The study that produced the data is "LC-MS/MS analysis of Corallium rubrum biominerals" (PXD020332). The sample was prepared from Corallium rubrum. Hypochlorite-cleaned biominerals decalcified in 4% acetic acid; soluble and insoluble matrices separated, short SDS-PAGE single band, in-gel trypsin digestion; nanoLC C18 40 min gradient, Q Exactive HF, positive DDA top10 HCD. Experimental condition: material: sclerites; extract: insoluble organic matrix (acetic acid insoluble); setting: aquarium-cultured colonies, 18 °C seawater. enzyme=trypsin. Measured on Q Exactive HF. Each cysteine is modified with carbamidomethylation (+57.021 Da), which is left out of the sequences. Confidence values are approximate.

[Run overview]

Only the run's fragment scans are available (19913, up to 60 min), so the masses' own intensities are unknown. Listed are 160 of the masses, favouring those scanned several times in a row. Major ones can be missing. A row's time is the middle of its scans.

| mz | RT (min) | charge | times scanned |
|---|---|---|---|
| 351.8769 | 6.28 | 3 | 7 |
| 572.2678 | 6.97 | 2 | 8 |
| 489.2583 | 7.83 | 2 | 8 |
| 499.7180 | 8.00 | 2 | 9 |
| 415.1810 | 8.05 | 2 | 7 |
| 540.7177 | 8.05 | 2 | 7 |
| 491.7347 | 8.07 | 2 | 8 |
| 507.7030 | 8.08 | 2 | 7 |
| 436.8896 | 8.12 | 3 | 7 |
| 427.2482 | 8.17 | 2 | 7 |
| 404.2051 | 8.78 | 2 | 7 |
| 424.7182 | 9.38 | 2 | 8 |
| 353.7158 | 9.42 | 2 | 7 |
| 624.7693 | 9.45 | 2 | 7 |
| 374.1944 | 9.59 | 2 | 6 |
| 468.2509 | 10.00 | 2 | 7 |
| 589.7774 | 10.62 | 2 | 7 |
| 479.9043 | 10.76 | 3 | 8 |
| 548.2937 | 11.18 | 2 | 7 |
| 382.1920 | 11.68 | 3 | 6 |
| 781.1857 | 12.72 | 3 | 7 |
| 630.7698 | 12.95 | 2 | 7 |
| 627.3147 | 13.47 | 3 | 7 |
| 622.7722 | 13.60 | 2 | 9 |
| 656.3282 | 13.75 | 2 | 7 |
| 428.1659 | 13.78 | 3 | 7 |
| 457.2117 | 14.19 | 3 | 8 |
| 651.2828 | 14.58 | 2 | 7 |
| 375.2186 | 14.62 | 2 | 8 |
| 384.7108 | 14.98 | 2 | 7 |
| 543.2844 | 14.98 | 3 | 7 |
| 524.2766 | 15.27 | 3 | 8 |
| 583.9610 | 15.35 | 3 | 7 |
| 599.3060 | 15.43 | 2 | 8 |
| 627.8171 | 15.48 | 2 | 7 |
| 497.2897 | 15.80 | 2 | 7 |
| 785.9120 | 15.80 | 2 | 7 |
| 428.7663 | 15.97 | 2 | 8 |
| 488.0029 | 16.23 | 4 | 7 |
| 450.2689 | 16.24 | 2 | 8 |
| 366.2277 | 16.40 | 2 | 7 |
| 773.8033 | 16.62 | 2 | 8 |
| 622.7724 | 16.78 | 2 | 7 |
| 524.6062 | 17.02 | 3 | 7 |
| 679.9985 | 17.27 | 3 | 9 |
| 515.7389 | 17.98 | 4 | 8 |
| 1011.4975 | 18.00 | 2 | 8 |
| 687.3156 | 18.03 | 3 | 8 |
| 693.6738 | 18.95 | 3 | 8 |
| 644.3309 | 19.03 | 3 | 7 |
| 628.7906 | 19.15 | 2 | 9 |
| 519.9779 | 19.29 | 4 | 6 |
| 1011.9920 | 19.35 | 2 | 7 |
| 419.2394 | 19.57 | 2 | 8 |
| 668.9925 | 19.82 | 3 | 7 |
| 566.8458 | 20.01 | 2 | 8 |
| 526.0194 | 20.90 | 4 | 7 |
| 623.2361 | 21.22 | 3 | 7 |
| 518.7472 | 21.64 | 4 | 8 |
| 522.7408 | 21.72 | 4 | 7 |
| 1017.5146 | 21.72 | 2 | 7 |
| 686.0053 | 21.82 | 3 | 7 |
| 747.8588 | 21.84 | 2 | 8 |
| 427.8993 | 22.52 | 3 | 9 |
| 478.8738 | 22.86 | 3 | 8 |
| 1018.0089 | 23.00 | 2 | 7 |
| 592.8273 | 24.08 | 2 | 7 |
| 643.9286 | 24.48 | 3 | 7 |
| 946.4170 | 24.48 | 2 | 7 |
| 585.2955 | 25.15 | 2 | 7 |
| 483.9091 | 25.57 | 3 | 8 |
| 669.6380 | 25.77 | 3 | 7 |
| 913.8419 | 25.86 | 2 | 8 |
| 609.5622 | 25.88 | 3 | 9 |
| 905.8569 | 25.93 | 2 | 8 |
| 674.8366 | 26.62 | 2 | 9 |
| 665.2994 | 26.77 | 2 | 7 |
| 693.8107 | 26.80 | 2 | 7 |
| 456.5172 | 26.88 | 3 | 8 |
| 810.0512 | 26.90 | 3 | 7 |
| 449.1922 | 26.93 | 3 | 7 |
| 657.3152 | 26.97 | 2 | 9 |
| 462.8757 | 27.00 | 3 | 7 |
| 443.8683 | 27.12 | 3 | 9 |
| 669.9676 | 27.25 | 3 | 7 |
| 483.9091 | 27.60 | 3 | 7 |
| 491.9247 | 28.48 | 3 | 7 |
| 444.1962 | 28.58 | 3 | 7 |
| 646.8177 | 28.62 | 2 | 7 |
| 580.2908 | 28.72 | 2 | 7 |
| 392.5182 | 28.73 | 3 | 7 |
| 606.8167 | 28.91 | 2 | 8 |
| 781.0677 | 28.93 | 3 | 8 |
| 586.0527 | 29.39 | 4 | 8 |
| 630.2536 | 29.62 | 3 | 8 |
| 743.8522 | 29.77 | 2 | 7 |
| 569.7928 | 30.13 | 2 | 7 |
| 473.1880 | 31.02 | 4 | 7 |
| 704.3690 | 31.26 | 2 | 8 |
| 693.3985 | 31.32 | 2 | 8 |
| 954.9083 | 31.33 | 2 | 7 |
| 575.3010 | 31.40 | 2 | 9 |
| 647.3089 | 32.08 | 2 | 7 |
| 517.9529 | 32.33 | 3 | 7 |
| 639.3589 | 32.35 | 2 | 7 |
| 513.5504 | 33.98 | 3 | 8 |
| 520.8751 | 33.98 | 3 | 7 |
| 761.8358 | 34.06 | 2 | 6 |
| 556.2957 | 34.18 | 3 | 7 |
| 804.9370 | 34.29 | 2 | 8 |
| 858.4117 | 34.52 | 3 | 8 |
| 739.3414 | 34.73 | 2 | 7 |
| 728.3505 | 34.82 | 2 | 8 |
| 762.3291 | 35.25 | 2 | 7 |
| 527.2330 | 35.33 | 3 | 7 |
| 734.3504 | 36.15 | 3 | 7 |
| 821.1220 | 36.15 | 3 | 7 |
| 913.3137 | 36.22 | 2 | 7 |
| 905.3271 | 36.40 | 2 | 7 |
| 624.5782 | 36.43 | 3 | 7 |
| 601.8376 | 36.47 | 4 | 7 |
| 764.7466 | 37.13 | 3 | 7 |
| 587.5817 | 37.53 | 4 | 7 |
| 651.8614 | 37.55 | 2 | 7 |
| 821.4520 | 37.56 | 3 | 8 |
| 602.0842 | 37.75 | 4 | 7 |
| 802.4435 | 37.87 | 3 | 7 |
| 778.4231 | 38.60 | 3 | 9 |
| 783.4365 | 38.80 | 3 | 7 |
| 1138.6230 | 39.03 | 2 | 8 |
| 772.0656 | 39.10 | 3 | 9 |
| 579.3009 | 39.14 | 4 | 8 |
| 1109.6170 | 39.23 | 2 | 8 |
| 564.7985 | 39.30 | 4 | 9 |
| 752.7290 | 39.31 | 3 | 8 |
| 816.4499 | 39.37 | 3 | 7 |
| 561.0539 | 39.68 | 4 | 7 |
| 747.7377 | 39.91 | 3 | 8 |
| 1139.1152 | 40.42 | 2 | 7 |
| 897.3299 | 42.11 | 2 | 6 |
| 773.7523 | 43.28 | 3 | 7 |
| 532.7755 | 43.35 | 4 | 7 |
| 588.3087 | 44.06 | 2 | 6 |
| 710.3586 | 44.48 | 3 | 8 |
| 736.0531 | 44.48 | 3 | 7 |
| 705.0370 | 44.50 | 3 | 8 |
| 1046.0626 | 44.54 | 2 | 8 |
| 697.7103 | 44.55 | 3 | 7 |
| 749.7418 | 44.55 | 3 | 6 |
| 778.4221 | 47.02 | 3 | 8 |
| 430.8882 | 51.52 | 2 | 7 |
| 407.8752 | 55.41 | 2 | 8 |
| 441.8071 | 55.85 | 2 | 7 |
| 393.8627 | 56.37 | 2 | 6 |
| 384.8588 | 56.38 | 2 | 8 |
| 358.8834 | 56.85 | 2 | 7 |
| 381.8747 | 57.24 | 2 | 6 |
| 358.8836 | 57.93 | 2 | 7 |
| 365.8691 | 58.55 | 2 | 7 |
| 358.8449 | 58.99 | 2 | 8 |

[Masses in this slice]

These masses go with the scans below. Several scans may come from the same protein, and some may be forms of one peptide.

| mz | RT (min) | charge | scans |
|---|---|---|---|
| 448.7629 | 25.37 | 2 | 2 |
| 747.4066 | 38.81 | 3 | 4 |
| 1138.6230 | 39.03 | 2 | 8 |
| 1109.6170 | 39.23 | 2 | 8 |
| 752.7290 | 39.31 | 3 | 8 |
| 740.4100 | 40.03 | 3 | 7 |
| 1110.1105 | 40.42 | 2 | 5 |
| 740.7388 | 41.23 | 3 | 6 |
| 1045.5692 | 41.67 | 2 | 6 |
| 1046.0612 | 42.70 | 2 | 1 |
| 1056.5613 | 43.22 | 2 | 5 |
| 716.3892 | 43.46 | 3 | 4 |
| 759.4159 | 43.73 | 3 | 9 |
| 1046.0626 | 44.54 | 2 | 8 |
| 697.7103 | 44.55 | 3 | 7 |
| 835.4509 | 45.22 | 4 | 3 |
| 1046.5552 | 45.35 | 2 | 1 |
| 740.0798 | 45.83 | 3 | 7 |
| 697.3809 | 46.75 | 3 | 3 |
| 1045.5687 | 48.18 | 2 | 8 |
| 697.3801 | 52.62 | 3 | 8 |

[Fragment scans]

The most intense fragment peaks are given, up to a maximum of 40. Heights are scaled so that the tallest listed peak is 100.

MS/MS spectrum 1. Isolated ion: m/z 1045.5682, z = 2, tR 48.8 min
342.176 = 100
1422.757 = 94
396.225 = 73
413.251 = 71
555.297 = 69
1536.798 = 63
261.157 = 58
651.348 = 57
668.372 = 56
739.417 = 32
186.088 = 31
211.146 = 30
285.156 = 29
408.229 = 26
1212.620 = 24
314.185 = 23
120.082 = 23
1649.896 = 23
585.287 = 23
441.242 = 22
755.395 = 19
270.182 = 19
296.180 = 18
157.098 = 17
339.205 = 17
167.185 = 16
Interpretation: VGQGVINPLSSEAVALFFNK, 99%
Peak labels:
120.082 imm(F)
157.098 b2
186.088 int(GQ)
211.146 int(PL)
261.157 y2
270.182 int(GVI)
285.156 b3
314.185 a4
342.176 b4
408.229 y3
413.251 a5
441.242 b5
555.297 y4
585.287 int(PLSSEA)
651.348 b7-17
668.372 b7
739.417 y6
1212.620 y11
1422.757 b15
1536.798 y14
1649.896 y15

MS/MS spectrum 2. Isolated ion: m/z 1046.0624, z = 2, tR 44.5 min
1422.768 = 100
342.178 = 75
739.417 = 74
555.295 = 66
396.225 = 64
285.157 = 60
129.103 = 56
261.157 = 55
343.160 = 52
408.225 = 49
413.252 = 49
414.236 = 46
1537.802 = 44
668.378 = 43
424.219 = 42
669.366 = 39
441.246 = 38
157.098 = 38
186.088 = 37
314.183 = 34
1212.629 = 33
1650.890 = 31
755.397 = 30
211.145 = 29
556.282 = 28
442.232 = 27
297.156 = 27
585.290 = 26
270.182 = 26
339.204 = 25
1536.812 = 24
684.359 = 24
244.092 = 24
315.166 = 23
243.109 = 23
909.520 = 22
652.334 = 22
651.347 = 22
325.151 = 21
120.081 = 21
Compared with scan 1, the neutral mass is about 0.99 Da heavier. Shared peaks include that scan's b3, b4, b5, y2, y3, y4, y6 and y11. Shifted by that mass: scan 1's y14 to 1537.802, y15 to 1650.890.
Interpretation: VGQGVIN(deam)PLSSEAVALFFNK, 98%
Peak labels:
120.081 imm(F)
129.103 a2
157.098 b2
186.088 int(GQ)
211.145 int(PL)
243.109 int(GQG)
261.157 y2
270.182 int(GVI)
285.157 b3
314.183 a4
325.151 b4-17
342.178 b4
408.225 y3
413.252 a5
424.219 b5-17
441.246 b5
555.295 y4
585.290 int(PLSSEA)
651.347 b7-18
652.334 b7-17
668.378 y5
739.417 y6
909.520 y8
1212.629 y11
1422.768 y13
1537.802 y14
1650.890 y15

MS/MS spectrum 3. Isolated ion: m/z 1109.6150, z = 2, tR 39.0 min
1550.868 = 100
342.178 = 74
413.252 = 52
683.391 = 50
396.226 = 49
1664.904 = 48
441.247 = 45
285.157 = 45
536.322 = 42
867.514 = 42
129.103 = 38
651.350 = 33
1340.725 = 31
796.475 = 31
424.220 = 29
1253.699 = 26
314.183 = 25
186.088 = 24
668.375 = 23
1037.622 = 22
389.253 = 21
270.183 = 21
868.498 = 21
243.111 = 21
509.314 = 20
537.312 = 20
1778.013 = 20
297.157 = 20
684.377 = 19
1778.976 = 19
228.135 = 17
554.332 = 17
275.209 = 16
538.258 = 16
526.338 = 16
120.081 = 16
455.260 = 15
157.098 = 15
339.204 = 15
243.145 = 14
Against scan 1, this peptide measures about 128.09 Da heavier. Shared peaks include that scan's b2, b3, b4, b5 and b7. Shifted by that mass: that scan's y2 to 389.253 (y3 here), y3 to 536.322 (y4 here), y4 to 683.391 (y5 here), y6 to 867.514 (y7 here), y11 to 1340.725 (y12 here).
Interpretation: VGQGVINPLSSEAVALFFNKK, 99%
Peak labels:
120.081 imm(F)
129.103 a2
157.098 b2
186.088 int(GQ)
228.135 int(IN)
243.111 int(GQG)
243.145 int(NK)
270.183 int(GVI)
275.209 y2
285.157 b3
314.183 a4
342.178 b4
389.253 y3
413.252 a5
424.220 b5-17
441.247 b5
526.338 a6
536.322 y4
537.312 b6-17
554.332 b6
651.350 b7-17
668.375 b7
683.391 y5
796.475 y6
867.514 y7
1037.622 y9
1253.699 y11
1340.725 y12
1550.868 y14
1664.904 y15

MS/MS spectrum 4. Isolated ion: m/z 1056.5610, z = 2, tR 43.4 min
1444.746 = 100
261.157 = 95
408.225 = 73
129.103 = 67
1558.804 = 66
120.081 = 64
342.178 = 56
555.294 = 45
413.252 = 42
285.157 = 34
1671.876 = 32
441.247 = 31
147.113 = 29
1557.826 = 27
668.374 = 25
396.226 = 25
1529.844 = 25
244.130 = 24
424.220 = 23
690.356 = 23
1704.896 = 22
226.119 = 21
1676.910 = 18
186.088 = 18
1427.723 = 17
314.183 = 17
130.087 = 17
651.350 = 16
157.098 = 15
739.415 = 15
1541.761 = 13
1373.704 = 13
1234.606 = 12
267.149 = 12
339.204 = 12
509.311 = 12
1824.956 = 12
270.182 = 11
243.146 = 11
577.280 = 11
Relative to scan 1, the neutral mass is about 21.99 Da heavier. The peaks in common include scan 1's b3, b4, b5, b7, y2, y3, y4 and y6. Moved by the same mass: that scan's b15 to 1444.746, y11 to 1234.606, y14 to 1558.804, y15 to 1671.876.
Interpretation: VGQGVINPLSSEAVALFFNK, carrying a sodium ion in place of a proton (+21.982 Da) at an undetermined site, 90%
Peak labels:
120.081 imm(F)
129.103 a2
130.087 y1-17
147.113 y1
157.098 b2
186.088 int(GQ)
243.146 y2-18
244.130 y2-17
261.157 y2
267.149 b3-18
270.182 int(GVI)
285.157 b3
314.183 a4
342.178 b4
408.225 y3
413.252 a5
424.220 b5-17
441.247 b5
555.294 y4
651.350 b7-17
668.374 b7
739.415 y6
1234.606 y11
1373.704 b14
1427.723 b15-17
1444.746 b15
1541.761 y14-17
1557.826 b16
1558.804 y14
1671.876 y15
1676.910 a17
1704.896 b17

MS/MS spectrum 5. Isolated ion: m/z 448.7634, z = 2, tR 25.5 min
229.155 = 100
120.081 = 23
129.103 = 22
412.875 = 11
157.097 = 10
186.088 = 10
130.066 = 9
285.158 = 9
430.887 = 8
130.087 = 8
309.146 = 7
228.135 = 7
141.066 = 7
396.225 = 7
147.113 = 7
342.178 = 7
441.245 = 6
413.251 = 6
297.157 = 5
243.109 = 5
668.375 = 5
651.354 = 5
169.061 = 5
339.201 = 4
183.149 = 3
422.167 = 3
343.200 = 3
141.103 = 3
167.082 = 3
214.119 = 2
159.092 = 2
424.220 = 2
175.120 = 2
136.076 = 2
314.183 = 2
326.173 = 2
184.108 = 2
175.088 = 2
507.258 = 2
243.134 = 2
Relative to scan 1, this peptide measures about 1193.61 Da lighter. Shared peaks include scan 1's b2, b3, b4, b5 and b7.
Interpretation: VGQGVINPL, 99%
Peak labels:
129.103 a2
157.097 b2
186.088 int(GQ)
228.135 int(IN)
229.155 y2
243.109 int(GQG)
285.158 b3
314.183 a4
326.173 y3-17
342.178 b4
343.200 y3
413.251 a5
424.220 b5-17
441.245 b5
651.354 b7-17
668.375 b7

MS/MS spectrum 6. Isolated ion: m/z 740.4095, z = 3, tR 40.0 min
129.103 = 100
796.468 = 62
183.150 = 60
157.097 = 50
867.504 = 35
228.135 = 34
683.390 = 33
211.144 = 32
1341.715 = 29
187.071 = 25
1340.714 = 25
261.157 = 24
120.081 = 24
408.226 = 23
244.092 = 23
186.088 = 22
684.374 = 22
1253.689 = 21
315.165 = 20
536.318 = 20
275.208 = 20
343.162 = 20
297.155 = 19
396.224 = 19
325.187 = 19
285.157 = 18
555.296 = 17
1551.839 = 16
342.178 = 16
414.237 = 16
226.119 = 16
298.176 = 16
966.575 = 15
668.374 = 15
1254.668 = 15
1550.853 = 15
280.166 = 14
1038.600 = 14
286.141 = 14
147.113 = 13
Interpretation: VGQGVINPLSSEAVALFFNKK at M+1, 55%; VGQ(deam)GVINPLSSEAVALFFNKK, 10%; VGQGVIN(deam)PLSSEAVALFFNKK, 5%
Peak labels (first sequence):
120.081 imm(F)
129.103 a2
147.113 y1
157.097 b2
183.150 int(PL-28)
186.088 int(GQ)
211.144 int(PL)
228.135 int(IN)
275.208 y2
280.166 int(PLS-18)
285.157 b3
298.176 int(PLS)
325.187 int(INP)
342.178 b4
408.226 int(LFF)
536.318 y4
668.374 b7
683.390 y5
796.468 y6
867.504 y7
966.575 y8
1253.689 y11
1340.714 y12
1341.715 y12+i
1550.853 y14

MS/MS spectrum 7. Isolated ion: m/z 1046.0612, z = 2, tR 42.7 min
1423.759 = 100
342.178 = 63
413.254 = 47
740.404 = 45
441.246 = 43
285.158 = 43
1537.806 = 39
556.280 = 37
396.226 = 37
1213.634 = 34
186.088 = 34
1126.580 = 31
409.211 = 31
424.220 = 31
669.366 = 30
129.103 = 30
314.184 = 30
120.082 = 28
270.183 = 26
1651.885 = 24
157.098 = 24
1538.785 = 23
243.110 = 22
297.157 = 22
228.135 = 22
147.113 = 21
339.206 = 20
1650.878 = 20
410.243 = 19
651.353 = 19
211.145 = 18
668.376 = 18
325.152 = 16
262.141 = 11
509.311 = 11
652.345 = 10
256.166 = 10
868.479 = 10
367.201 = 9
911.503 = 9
The same precursor as scan 2, but 2 min earlier. A modification may sit on another residue here, which would move the fragments between the two sites. The peaks in common include that scan's b2, b3, b4, b5, y14 and y15.
Interpretation: VGQGVINPLSSEAVALFFN(deam)K, 99%
Peak labels:
120.082 imm(F)
129.103 a2
147.113 y1
157.098 b2
186.088 int(GQ)
211.145 int(PL)
228.135 int(IN)
243.110 int(GQG)
262.141 y2
270.183 int(GVI)
285.158 b3
314.184 a4
325.152 b4-17
342.178 b4
409.211 y3
413.254 a5
424.220 b5-17
441.246 b5
556.280 y4
651.353 b7-17
652.345 y5-17
668.376 b7
669.366 y5
740.404 y6
1126.580 y10
1213.634 y11
1423.759 y13
1537.806 y14
1650.878 y15
1651.885 y15+i

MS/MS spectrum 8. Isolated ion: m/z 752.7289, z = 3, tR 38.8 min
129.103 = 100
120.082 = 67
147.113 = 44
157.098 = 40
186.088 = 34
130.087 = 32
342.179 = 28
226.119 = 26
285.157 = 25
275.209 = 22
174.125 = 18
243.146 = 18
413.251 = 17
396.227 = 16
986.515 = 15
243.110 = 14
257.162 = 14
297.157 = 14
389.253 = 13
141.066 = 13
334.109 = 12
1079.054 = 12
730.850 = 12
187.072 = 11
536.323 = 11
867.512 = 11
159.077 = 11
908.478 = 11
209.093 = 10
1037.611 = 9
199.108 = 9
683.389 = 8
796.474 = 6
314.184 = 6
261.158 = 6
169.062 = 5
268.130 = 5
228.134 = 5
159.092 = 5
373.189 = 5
Against scan 3, the neutral mass is about 37.95 Da heavier. The peaks in common include that scan's b4, y2, y3, y4, y5, y6, y7 and y9.
Interpretation: VGQGVINPLSSEAVALFFNKK and a calcium ion in place of two protons (+37.947 Da), position not fixed by the fragments, 90%
Peak labels:
120.082 imm(F)
129.103 a2
130.087 y1-17
147.113 y1
157.098 b2
186.088 int(GQ)
228.134 int(IN)
243.110 int(GQG)
243.146 int(NK)
257.162 a3
268.130 b3-17
275.209 y2
285.157 b3
314.184 a4
342.179 b4
389.253 y3
536.323 y4
683.389 y5
796.474 y6
867.512 y7
908.478 y16^2
986.515 y18^2
1037.611 y9
1079.054 y20^2

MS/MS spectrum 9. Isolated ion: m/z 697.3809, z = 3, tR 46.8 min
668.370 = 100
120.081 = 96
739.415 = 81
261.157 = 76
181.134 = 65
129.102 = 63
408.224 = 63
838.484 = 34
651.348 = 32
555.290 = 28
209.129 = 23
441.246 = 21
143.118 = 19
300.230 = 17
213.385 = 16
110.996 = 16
Same neutral mass as scan 1, at another charge, but 2 min earlier. The peaks in common include that scan's b5, b7, y2, y3, y4 and y6.
Interpretation: VGQGVINPLSSEAVALFFNK, 90%
Peak labels:
120.081 imm(F)
129.102 a2
261.157 y2
408.224 y3
441.246 b5
555.290 y4
651.348 b7-17
668.370 b7
739.415 y6
838.484 y7

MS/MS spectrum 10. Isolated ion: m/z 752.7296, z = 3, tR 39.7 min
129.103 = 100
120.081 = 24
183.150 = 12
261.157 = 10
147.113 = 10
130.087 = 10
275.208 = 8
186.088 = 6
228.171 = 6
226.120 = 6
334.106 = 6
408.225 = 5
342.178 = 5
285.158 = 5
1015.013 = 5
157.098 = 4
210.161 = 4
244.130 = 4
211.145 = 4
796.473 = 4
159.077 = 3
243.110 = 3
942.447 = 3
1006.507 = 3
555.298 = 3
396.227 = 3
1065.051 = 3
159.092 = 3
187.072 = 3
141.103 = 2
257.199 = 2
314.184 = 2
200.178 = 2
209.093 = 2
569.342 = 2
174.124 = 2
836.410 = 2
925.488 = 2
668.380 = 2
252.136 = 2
Interpretation: KVGQGVINPLSSEAVALFFNK and a calcium ion in place of two protons (+37.947 Da), position not fixed by the fragments, 40%
Peak labels:
120.081 imm(F)
129.103 y1-18
130.087 y1-17
147.113 y1
200.178 a2
210.161 b2-18
211.145 b2-17
228.171 b2
243.110 int(GQG)
244.130 y2-17
257.199 a3
261.157 y2
285.158 int(VGQ)
342.178 int(VGQG)
396.227 b4-17
408.225 y3
555.298 y4
569.342 b6
668.380 y5
796.473 b8
1006.507 y19-17^2
1015.013 y19^2

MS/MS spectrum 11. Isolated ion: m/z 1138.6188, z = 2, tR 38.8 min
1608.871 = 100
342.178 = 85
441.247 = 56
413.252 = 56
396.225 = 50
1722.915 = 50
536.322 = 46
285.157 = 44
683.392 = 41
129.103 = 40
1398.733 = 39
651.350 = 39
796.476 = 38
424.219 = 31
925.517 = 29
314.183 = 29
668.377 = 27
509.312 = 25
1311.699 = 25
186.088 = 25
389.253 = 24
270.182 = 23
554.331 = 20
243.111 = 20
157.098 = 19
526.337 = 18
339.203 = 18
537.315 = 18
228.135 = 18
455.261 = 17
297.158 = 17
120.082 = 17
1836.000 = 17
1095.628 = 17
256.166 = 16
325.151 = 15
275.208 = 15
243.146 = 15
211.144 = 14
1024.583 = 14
Interpretation: not identified

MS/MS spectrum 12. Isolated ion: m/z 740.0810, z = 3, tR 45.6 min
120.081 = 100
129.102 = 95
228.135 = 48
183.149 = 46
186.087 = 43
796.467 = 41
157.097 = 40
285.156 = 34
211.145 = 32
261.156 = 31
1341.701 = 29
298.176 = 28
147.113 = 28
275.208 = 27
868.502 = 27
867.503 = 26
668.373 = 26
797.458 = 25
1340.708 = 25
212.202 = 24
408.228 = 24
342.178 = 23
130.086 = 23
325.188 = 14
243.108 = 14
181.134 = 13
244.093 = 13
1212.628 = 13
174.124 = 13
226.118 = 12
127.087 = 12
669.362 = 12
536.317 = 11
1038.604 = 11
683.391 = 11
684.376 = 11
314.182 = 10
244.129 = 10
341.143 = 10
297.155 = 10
The same neutral mass as scan 3, in a different charge state, but 7 min later. The peaks in common include scan 3's b4, b7, y2, y4, y5, y6, y7 and y12.
Interpretation: VGQGVINPLSSEAVALFFNKK, 99%
Peak labels:
120.081 imm(F)
129.102 a2
130.086 y1-17
147.113 y1
157.097 b2
183.149 int(PL-28)
186.087 int(GQ)
211.145 int(PL)
228.135 int(IN)
243.108 int(GQG)
275.208 y2
285.156 b3
298.176 int(PLS)
314.182 a4
325.188 int(INP)
342.178 b4
408.228 int(LFF)
536.317 y4
668.373 b7
683.391 y5
796.467 y6
867.503 y7
868.502 y7+i
1340.708 y12
1341.701 y12+i

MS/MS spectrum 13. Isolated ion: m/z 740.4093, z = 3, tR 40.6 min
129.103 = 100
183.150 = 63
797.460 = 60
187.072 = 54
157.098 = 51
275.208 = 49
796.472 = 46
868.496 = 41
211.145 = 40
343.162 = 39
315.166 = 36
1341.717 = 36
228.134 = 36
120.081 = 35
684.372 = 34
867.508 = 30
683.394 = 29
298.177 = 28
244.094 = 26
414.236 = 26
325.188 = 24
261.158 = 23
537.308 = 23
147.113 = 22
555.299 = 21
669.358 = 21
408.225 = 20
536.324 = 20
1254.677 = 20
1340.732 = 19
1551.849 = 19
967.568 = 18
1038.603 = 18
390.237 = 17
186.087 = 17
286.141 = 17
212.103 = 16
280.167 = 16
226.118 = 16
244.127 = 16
Relative to scan 12, this peptide measures about 0.98 Da heavier. The peaks in common include scan 12's b2, y1 and y2. Shifted by that mass: that scan's y4 to 537.308, y5 to 684.372, y6 to 797.460, y7 to 868.496, y12 to 1341.717.
Interpretation: VGQGVINPLSSEAVALFFN(deam)KK, 99%
Peak labels:
120.081 imm(F)
129.103 a2
147.113 y1
157.098 b2
183.150 int(PL-28)
186.087 int(GQ)
211.145 int(PL)
212.103 int(NP)
228.134 int(IN)
275.208 y2
280.167 int(PLS-18)
298.177 int(PLS)
325.188 int(INP)
390.237 y3
536.324 b6-18
537.308 y4
684.372 y5
797.460 y6
868.496 y7
967.568 y8
1038.603 y9
1254.677 y11
1341.717 y12
1551.849 y14

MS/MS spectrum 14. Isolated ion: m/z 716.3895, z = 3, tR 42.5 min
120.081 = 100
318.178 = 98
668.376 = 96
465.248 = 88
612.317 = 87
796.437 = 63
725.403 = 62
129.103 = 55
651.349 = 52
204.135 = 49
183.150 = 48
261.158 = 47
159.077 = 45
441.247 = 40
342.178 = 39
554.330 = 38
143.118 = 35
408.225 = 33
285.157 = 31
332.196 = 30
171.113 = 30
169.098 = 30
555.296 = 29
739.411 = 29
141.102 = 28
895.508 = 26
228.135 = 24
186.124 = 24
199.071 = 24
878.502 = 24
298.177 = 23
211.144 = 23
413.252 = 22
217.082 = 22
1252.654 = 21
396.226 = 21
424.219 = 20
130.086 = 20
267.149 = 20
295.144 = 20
Interpretation: unidentified

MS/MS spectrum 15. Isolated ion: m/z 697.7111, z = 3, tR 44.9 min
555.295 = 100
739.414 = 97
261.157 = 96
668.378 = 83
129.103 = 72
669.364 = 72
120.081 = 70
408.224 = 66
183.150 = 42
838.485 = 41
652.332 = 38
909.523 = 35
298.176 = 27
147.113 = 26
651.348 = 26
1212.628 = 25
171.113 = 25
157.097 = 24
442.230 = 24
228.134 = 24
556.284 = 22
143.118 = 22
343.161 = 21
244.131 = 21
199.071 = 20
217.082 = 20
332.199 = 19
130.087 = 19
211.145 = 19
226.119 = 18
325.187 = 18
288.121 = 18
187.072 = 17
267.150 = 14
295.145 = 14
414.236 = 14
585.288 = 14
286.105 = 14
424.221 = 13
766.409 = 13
Same neutral mass as scan 2, at another charge and at about the same time. A modification may sit on another residue here, which would move the fragments between the two sites. The peaks in common include scan 2's b2, y2, y3, y4, y5, y6, y8 and y11.
Interpretation: VGQ(deam)GVINPLSSEAVALFFNK, 95%
Peak labels:
120.081 imm(F)
129.103 a2
130.087 y1-17
143.118 int(AV-28)
147.113 y1
157.097 b2
171.113 int(AV)
183.150 int(PL-28)
187.072 int(GQ(deam))
199.071 int(SE-18)
211.145 int(PL)
217.082 int(SE)
228.134 int(IN)
244.131 y2-17
261.157 y2
267.150 int(FF-28)
288.121 int(SEA)
295.145 int(FF)
298.176 int(PLS)
325.187 int(INP)
332.199 int(ALF)
343.161 b4
408.224 y3
414.236 a5
424.221 b5-18
442.230 b5
555.295 y4
585.288 int(PLSSEA)
651.348 b7-18
652.332 b7-17
668.378 y5
669.364 b7
739.414 y6
766.409 b8
838.485 y7
909.523 y8
1212.628 y11

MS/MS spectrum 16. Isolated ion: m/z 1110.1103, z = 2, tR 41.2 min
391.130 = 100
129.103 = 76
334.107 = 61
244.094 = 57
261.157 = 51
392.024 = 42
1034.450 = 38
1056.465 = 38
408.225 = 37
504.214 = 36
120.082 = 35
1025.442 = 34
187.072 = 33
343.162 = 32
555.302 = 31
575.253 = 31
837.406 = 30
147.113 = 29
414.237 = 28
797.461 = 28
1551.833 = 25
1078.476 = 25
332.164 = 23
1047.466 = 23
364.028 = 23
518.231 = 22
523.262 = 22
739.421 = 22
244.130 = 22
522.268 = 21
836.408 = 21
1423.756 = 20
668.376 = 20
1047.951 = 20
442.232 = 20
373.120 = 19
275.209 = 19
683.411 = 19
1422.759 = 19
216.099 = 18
Relative to scan 15, this peptide measures about 128.09 Da heavier. The peaks in common include that scan's y1, y2, y3, y4, y5 and y6. Moved by the same mass: scan 15's b7 to 797.461 (b8 here).
Interpretation: KVGQ(deam)GVINPLSSEAVALFFNK, 85%
Peak labels:
120.082 imm(F)
129.103 y1-18
147.113 y1
244.094 int(GQ(deam)G)
244.130 y2-17
261.157 y2
343.162 int(VGQ(deam)G)
408.225 y3
414.237 b4
555.302 y4
668.376 y5
683.411 b7
739.421 y6
797.461 b8
1422.759 y13
1423.756 y13+i
1551.833 b16

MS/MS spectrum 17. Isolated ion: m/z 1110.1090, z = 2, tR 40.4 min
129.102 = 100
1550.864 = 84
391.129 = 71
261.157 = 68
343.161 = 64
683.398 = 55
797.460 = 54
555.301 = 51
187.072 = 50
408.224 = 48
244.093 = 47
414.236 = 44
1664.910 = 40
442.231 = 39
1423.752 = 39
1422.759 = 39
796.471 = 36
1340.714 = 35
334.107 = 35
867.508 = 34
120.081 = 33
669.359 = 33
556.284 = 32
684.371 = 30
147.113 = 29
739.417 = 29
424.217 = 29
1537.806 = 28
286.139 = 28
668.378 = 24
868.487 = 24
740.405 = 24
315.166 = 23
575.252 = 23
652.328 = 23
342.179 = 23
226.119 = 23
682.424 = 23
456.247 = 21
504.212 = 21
Compared with scan 12, this peptide measures about 0.98 Da heavier. Recurring here: scan 12's y1, y5, y6, y7 and y12. Shifted by that mass: scan 12's b3 to 286.139, b4 to 343.161, b7 to 669.359.
Interpretation: VGQ(deam)GVINPLSSEAVALFFNKK, 95%
Peak labels:
120.081 imm(F)
129.102 a2
147.113 y1
187.072 int(GQ(deam))
244.093 int(GQ(deam)G)
286.139 b3
315.166 a4
343.161 b4
414.236 a5
424.217 b5-18
442.231 b5
652.328 b7-17
669.359 b7
683.398 y5
796.471 y6
867.508 y7
1340.714 y12
1423.752 b15
1550.864 y14
1664.910 y15

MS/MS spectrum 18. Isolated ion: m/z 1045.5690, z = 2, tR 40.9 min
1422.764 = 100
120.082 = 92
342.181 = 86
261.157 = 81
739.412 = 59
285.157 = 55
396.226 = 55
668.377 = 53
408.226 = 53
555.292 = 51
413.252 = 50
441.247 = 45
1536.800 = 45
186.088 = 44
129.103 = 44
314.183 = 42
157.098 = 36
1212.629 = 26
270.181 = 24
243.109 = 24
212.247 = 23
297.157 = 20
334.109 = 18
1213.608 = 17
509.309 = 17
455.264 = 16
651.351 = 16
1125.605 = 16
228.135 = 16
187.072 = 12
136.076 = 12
Same precursor as scan 1, but 8 min earlier. The peaks in common include scan 1's b7, b15, y2, y3, y4, y6, y11 and y14.
Interpretation: VGQGVINPLSSEAVALFFNK, 99%
Peak labels:
120.082 imm(F)
129.103 a2
157.098 b2
186.088 int(GQ)
228.135 int(IN)
243.109 int(GQG)
261.157 y2
270.181 int(GVI)
285.157 b3
314.183 a4
342.181 b4
408.226 y3
413.252 a5
441.247 b5
555.292 y4
651.351 b7-17
668.377 b7
739.412 y6
1125.605 y10
1212.629 y11
1422.764 b15
1536.800 y14

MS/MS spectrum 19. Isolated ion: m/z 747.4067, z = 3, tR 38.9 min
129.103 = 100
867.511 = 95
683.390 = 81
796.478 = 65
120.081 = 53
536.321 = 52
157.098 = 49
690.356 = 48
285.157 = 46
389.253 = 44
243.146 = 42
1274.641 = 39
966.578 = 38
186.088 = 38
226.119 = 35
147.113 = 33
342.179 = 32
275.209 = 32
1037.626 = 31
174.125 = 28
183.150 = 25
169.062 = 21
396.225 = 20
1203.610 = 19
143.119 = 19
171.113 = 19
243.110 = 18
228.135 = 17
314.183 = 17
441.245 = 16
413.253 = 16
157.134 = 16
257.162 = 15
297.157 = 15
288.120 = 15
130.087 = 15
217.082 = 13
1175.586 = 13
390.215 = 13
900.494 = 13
Against scan 12, the neutral mass is about 21.98 Da heavier. Recurring here: that scan's b3, b4, y1, y2, y4, y5, y6 and y7.
Interpretation: VGQGVINPLSSEAVALFFNKK, carrying a sodium ion in place of a proton (+21.982 Da) at an undetermined site, 90%
Peak labels:
120.081 imm(F)
129.103 a2
130.087 y1-17
143.119 int(AV-28)
147.113 y1
157.098 b2
171.113 int(AV)
186.088 int(GQ)
228.135 int(IN)
243.110 int(GQG)
243.146 int(NK)
257.162 a3
275.209 y2
285.157 b3
314.183 a4
342.179 b4
389.253 y3
390.215 int(FNK)
413.253 a5
441.245 b5
536.321 y4
683.390 y5
796.478 y6
867.511 y7
900.494 y16^2
966.578 y8
1037.626 y9
1203.610 b12
1274.641 b13

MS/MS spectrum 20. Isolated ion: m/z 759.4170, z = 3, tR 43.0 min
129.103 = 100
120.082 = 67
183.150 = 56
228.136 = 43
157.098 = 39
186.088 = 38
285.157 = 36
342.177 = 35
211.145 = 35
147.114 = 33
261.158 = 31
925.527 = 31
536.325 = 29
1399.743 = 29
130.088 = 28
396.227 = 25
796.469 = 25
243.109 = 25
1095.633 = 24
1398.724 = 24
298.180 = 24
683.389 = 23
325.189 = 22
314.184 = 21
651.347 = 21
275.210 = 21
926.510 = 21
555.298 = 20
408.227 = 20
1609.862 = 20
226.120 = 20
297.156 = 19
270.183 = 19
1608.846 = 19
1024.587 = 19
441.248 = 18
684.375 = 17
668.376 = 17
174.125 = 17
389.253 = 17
Interpretation: unidentified

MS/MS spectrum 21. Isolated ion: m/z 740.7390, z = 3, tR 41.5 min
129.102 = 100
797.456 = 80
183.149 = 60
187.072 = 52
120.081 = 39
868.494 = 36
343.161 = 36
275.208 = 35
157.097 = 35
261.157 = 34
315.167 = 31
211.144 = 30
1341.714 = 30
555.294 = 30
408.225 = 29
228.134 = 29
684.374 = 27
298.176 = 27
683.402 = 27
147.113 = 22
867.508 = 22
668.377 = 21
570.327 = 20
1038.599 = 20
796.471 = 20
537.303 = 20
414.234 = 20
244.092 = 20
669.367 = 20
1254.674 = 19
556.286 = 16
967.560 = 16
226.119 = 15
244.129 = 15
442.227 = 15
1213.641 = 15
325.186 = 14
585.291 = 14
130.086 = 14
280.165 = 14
Against scan 13, this peptide measures about 0.99 Da heavier. Shared peaks include scan 13's y4, y5, y6, y7, y8, y9, y11 and y12.
Interpretation: VGQ(deam)GVINPLSSEAVALFFN(deam)KK, 80%; VGQGVINPLSSEAVALFFN(deam)KK at M+1, 15%
The extra dalton could be deamidation or an isotope peak.
Peak labels (first sequence):
120.081 imm(F)
129.102 a2
130.086 y1-17
147.113 y1
157.097 b2
183.149 int(PL-28)
187.072 int(GQ(deam))
211.144 int(PL)
228.134 int(IN)
244.092 int(GQ(deam)G)
244.129 int(N(deam)K)
275.208 y2
280.165 int(PLS-18)
298.176 int(PLS)
315.167 a4
325.186 int(INP)
343.161 b4
408.225 int(LFF)
414.234 a5
442.227 b5
537.303 y4
585.291 int(PLSSEA)
684.374 y5
797.456 y6
868.494 y7
967.560 y8
1038.599 y9
1254.674 y11
1341.714 y12

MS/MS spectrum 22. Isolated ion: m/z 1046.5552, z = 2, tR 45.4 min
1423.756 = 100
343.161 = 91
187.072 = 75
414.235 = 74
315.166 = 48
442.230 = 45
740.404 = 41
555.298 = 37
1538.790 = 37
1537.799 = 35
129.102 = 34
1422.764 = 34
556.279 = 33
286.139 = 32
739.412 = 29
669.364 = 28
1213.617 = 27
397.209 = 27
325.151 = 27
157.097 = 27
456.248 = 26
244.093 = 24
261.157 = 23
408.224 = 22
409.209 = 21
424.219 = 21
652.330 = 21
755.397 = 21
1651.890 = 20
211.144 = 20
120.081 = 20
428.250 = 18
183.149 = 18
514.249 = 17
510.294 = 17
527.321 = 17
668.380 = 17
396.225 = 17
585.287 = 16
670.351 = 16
Compared with scan 15, this peptide measures about 0.98 Da heavier. The peaks in common include that scan's b2, b4, b5 and b7. Shifted by that mass: scan 15's y3 to 409.209, y4 to 556.279, y6 to 740.404, y11 to 1213.617.
Interpretation: VGQ(deam)GVINPLSSEAVALFFN(deam)K, 55%; VGQ(deam)GVIN(deam)PLSSEAVALFFNK, 40%
The doubt is over which residue is modified.
Peak labels (first sequence):
120.081 imm(F)
129.102 a2
157.097 b2
183.149 int(PL-28)
187.072 int(GQ(deam))
211.144 int(PL)
244.093 int(GQ(deam)G)
286.139 b3
315.166 a4
325.151 b4-18
343.161 b4
409.209 y3
414.235 a5
424.219 b5-18
442.230 b5
514.249 int(PLSSE)
556.279 y4
585.287 int(PLSSEA)
652.330 b7-17
669.364 b7
740.404 y6
1213.617 y11
1423.756 b15
1537.799 y14
1538.790 y14+i

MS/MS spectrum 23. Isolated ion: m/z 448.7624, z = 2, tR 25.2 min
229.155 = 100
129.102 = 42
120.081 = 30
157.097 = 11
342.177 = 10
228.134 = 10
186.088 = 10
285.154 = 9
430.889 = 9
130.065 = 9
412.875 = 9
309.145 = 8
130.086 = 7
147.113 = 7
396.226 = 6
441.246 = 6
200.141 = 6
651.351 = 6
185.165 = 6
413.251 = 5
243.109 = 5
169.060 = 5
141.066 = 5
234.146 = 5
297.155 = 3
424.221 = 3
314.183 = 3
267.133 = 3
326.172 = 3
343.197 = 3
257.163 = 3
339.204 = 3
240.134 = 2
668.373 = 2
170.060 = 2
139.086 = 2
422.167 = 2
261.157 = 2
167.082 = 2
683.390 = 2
The same precursor as scan 5 and at about the same time. The peaks in common include scan 5's b2, b3, b4, b5, b7, y2 and y3.
Interpretation: VGQGVINPL, 99%
Peak labels:
129.102 a2
139.086 b2-18
157.097 b2
186.088 int(GQ)
200.141 int(IN-28)
228.134 int(IN)
229.155 y2
243.109 int(GQG)
257.163 a3
285.154 b3
314.183 a4
326.172 y3-17
342.177 b4
343.197 y3
413.251 a5
424.221 b5-17
441.246 b5
651.351 b7-17
668.373 b7

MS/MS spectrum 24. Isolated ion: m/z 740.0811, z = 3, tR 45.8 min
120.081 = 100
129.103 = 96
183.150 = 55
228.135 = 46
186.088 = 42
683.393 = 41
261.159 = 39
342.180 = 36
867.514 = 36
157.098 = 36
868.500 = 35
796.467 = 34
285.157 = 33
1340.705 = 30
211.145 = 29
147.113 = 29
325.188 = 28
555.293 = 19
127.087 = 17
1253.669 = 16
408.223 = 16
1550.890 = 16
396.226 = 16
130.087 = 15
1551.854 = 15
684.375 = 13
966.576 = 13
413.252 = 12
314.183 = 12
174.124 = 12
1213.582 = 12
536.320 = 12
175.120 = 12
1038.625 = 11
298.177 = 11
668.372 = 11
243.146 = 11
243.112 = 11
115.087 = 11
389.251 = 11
Same precursor as scan 12 and at about the same time. Shared peaks include scan 12's b4, b7, y1, y4, y5, y6, y7 and y12.
Interpretation: VGQGVINPLSSEAVALFFNKK, 99%
Peak labels:
120.081 imm(F)
129.103 a2
130.087 y1-17
147.113 y1
157.098 b2
183.150 int(PL-28)
186.088 int(GQ)
211.145 int(PL)
228.135 int(IN)
243.112 int(GQG)
243.146 int(NK)
261.159 int(LF)
285.157 b3
298.177 int(PLS)
314.183 a4
325.188 int(INP)
342.180 b4
389.251 y3
536.320 y4
668.372 b7
683.393 y5
796.467 y6
867.514 y7
966.576 y8
1253.669 y11
1340.705 y12

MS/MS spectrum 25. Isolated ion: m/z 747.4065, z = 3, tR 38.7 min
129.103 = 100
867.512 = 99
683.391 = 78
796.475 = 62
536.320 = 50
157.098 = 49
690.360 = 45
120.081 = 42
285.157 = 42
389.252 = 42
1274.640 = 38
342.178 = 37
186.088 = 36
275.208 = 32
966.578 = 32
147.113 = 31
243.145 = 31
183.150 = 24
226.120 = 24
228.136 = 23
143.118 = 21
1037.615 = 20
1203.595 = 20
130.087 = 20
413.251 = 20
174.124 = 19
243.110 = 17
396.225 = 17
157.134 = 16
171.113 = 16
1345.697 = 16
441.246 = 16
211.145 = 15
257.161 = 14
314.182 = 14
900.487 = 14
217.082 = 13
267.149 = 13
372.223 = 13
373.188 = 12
The same precursor as scan 19 and at about the same time. Shared peaks include scan 19's y3, y4, y5, y6, y7, y8, y9 and y16^2.
Interpretation: VGQGVINPLSSEAVALFFNKK + a sodium ion in place of a proton (+21.982 Da) (site open), 90%
Peak labels:
120.081 imm(F)
129.103 a2
130.087 y1-17
143.118 int(AV-28)
147.113 y1
157.098 b2
171.113 int(AV)
183.150 int(PL-28)
186.088 int(GQ)
211.145 int(PL)
228.136 int(IN)
243.110 int(GQG)
243.145 int(NK)
257.161 a3
267.149 b3-18
275.208 y2
285.157 b3
314.182 a4
342.178 b4
372.223 y3-17
389.252 y3
413.251 a5
441.246 b5
536.320 y4
683.391 y5
796.475 y6
867.512 y7
900.487 y16^2
966.578 y8
1037.615 y9
1203.595 b12
1274.640 b13

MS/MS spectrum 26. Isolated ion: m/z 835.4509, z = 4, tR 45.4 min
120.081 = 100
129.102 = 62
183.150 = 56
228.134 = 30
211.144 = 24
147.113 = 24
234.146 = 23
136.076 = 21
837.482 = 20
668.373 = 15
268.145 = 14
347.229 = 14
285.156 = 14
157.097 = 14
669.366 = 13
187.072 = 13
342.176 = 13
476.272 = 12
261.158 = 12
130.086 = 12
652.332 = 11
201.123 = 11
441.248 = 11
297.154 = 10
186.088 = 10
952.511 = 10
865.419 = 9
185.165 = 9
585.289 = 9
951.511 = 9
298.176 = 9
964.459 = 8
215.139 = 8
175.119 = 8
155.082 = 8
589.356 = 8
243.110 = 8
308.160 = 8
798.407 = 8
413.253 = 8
Interpretation: VGQGVINPLSSEAVALFFN(deam)KKWNTFIELSK at M+1, 45%; VGQGVINPLSSEAVALFFNKKWN(deam)TFIELSK at M+1, 35%
Peak labels (first sequence):
120.081 imm(F)
129.102 a2
130.086 y1-17
147.113 y1
157.097 b2
183.150 int(PL-28)
186.088 int(GQ)
201.123 int(LS)
211.144 int(PL)
228.134 int(IN)
234.146 y2
243.110 int(GQG)
261.158 int(LF)
285.156 b3
298.176 int(PLS)
342.176 b4
347.229 y3
413.253 a5
441.248 b5
476.272 y4
585.289 int(PLSSEA)
589.356 y5
668.373 b7
837.482 y7
951.511 y8
952.511 y8+i

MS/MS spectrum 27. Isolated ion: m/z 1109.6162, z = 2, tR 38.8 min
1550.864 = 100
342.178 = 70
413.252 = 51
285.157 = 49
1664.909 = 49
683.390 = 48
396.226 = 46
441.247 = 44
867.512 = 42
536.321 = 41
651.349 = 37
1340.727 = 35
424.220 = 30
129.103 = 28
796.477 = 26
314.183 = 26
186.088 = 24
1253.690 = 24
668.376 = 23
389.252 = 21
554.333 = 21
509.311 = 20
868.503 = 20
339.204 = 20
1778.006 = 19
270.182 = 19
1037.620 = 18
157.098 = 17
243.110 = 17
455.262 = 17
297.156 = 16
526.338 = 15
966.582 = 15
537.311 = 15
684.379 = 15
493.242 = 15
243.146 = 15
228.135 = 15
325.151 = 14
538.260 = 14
The same precursor as scan 3 and at about the same time. Shared peaks include that scan's y5, y6, y7, y9, y11, y12, y14 and y15.
Interpretation: VGQGVINPLSSEAVALFFNKK, 99%
Peak labels:
129.103 a2
157.098 b2
186.088 int(GQ)
228.135 int(IN)
243.110 int(GQG)
243.146 int(NK)
270.182 int(GVI)
285.157 b3
314.183 a4
325.151 b4-17
342.178 b4
389.252 y3
413.252 a5
424.220 b5-17
441.247 b5
526.338 a6
536.321 y4
537.311 b6-17
554.333 b6
651.349 b7-17
668.376 b7
683.390 y5
796.477 y6
867.512 y7
966.582 y8
1037.620 y9
1253.690 y11
1340.727 y12
1550.864 y14
1664.909 y15
1778.006 y16

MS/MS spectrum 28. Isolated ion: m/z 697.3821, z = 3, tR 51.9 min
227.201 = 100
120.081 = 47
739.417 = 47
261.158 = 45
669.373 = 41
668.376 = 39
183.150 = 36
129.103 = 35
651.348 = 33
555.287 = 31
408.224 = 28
Same neutral mass as scan 18, at another charge, but 11 min later. Recurring here: that scan's b7, y2, y3, y4 and y6.
Interpretation: VGQGVINPLSSEAVALFFNK, 90%
Peak labels:
120.081 imm(F)
129.103 a2
261.158 y2
408.224 y3
555.287 y4
651.348 b7-17
668.376 b7
739.417 y6

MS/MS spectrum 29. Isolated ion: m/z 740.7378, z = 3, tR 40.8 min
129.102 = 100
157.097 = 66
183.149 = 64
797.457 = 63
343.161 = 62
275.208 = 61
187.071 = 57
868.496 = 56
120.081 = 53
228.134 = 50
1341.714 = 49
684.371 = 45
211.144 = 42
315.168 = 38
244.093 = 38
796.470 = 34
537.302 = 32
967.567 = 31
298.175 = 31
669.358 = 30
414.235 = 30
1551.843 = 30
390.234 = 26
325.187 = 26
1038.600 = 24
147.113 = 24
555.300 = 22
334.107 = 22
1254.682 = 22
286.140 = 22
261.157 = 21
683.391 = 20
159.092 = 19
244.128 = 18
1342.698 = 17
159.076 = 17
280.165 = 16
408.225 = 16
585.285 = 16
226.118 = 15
Relative to scan 13, this peptide measures about 0.99 Da heavier. The peaks in common include scan 13's y5, y6, y7, y8, y9, y11, y12 and y14.
Interpretation: VGQ(deam)GVINPLSSEAVALFFN(deam)KK, 98%
Peak labels:
120.081 imm(F)
129.102 a2
147.113 y1
157.097 b2
159.076 int(GQ(deam)-28)
183.149 int(PL-28)
187.071 int(GQ(deam))
211.144 int(PL)
228.134 int(IN)
244.093 int(GQ(deam)G)
244.128 int(N(deam)K)
275.208 y2
280.165 int(PLS-18)
286.140 b3
298.175 int(PLS)
315.168 a4
325.187 int(INP)
343.161 b4
390.234 y3
537.302 y4
585.285 int(PLSSEA)
669.358 b7
684.371 y5
797.457 y6
868.496 y7
967.567 y8
1038.600 y9
1254.682 y11
1341.714 y12
1551.843 y14

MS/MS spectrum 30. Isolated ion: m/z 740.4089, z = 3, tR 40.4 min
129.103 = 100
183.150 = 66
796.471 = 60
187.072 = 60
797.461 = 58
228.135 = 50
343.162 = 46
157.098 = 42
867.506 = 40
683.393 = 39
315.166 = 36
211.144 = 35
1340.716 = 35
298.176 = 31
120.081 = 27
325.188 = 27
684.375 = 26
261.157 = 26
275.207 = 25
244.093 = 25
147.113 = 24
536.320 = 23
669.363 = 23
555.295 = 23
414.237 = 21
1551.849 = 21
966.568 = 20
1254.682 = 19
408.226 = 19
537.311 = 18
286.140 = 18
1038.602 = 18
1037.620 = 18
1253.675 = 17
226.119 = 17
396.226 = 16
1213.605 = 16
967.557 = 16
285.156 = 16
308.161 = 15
The same precursor as scan 13 and at about the same time. A modification may sit on another residue here, which would move the fragments between the two sites. Recurring here: scan 13's b2, y1 and y2.
Interpretation: VGQ(deam)GVINPLSSEAVALFFNKK, 95%
Peak labels:
120.081 imm(F)
129.103 a2
147.113 y1
157.098 b2
183.150 int(PL-28)
187.072 int(GQ(deam))
211.144 int(PL)
228.135 int(IN)
244.093 int(GQ(deam)G)
261.157 int(LF)
275.207 y2
286.140 b3
298.176 int(PLS)
315.166 a4
325.188 int(INP)
343.162 b4
408.226 int(LFF)
536.320 y4
537.311 b6-18
669.363 b7
683.393 y5
796.471 y6
867.506 y7
966.568 y8
967.557 y18^2
1037.620 y9
1253.675 y11
1254.682 y11+i
1340.716 y12

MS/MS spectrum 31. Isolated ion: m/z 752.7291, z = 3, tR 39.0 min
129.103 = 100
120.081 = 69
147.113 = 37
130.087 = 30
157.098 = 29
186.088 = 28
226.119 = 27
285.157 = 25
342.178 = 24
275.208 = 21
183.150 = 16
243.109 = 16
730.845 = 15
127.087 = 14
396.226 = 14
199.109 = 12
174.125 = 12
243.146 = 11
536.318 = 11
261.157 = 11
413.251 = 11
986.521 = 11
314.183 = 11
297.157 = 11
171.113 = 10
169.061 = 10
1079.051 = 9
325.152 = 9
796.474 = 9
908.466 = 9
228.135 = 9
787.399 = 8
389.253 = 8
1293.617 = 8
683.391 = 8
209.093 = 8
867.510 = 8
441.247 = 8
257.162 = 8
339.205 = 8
Same precursor as scan 8 and at about the same time. The peaks in common include that scan's y3, y4, y5, y6, y7, y16^2, y18^2 and y20^2.
Interpretation: VGQGVINPLSSEAVALFFNKK, carrying a calcium ion in place of two protons (+37.947 Da) at an undetermined site, 90%
Peak labels:
120.081 imm(F)
129.103 a2
130.087 y1-17
147.113 y1
157.098 b2
171.113 int(AV)
186.088 int(GQ)
228.135 int(IN)
243.109 int(GQG)
243.146 int(NK)
257.162 a3
275.208 y2
285.157 b3
314.183 a4
325.152 b4-17
342.178 b4
389.253 y3
413.251 a5
441.247 b5
536.318 y4
683.391 y5
796.474 y6
867.510 y7
908.466 y16^2
986.521 y18^2
1079.051 y20^2

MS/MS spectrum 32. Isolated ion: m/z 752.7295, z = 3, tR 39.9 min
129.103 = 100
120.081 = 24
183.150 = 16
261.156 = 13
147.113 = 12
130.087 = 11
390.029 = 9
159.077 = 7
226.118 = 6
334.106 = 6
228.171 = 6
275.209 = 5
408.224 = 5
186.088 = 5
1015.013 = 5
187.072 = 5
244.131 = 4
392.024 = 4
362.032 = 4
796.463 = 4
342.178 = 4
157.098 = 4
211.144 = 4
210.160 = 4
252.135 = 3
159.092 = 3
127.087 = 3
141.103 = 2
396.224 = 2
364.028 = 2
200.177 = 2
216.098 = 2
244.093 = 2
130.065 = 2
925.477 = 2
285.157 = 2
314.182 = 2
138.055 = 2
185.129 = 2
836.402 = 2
Interpretation: KVGQGVINPLSSEAVALFFNK plus a calcium ion in place of two protons (+37.947 Da), site not determined, 40%
Peak labels:
120.081 imm(F)
129.103 y1-18
130.087 y1-17
147.113 y1
200.177 a2
210.160 b2-18
211.144 b2-17
228.171 b2
244.131 y2-17
261.156 y2
285.157 int(VGQ)
342.178 int(VGQG)
396.224 b4-17
408.224 y3
796.463 b8
1015.013 y19^2

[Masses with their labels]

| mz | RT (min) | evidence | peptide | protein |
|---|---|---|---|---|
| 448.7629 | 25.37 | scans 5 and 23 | VGQGVINPL | Scleritin (I1VRM5) |
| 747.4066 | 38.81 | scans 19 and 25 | VGQGVINPLSSEAVALFFNKK, carrying a sodium ion in place of a proton (+21.982 Da) at an undetermined site | Scleritin (I1VRM5) |
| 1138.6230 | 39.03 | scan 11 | unknown | - |
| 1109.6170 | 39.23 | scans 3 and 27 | VGQGVINPLSSEAVALFFNKK | Scleritin (I1VRM5) |
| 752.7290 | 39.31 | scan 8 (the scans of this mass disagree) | VGQGVINPLSSEAVALFFNKK and a calcium ion in place of two protons (+37.947 Da), position not fixed by the fragments | Scleritin (I1VRM5) |
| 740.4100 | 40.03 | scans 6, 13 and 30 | VGQGVINPLSSEAVALFFN(deam)KK | Scleritin (I1VRM5) |
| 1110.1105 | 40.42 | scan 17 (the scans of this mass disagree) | VGQ(deam)GVINPLSSEAVALFFNKK | Scleritin (I1VRM5) |
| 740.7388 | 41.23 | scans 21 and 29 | VGQ(deam)GVINPLSSEAVALFFN(deam)KK | Scleritin (I1VRM5) |
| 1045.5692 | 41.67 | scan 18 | VGQGVINPLSSEAVALFFNK | Scleritin (I1VRM5) |
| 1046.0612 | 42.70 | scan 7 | VGQGVINPLSSEAVALFFN(deam)K | Scleritin (I1VRM5) |
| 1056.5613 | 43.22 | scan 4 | VGQGVINPLSSEAVALFFNK with a sodium ion in place of a proton (+21.982 Da); the site is not settled | Scleritin (I1VRM5) |
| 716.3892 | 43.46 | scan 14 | unknown | - |
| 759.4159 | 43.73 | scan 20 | unknown | - |
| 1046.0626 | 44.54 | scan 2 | VGQGVIN(deam)PLSSEAVALFFNK | Scleritin (I1VRM5) |
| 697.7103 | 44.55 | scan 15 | VGQ(deam)GVINPLSSEAVALFFNK | Scleritin (I1VRM5) |
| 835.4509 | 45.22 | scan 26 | VGQGVINPLSSEAVALFFN(deam)KKWNTFIELSK at M+1 (only a guess) | Scleritin (I1VRM5), if the peptide is right |
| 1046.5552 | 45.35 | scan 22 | VGQ(deam)GVINPLSSEAVALFFN(deam)K (site uncertain) | Scleritin (I1VRM5) |
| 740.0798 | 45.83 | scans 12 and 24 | VGQGVINPLSSEAVALFFNKK | Scleritin (I1VRM5) |
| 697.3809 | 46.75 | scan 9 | VGQGVINPLSSEAVALFFNK | Scleritin (I1VRM5) |
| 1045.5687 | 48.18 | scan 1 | VGQGVINPLSSEAVALFFNK | Scleritin (I1VRM5) |
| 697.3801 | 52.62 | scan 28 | VGQGVINPLSSEAVALFFNK | Scleritin (I1VRM5) |

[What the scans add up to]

- Scans 1, 2, 3, 4, 5, 7, 8, 9, 12, 13, 15, 16, 17, 18, 19, 21, 22, 23, 24, 25, 27, 28, 29, 30 and 31: 4 peptides of Scleritin (I1VRM5, Corallium rubrum). These scans cover residues 36-57 of its 155 residues. Scans 6, 10, 26 and 32 may belong here too.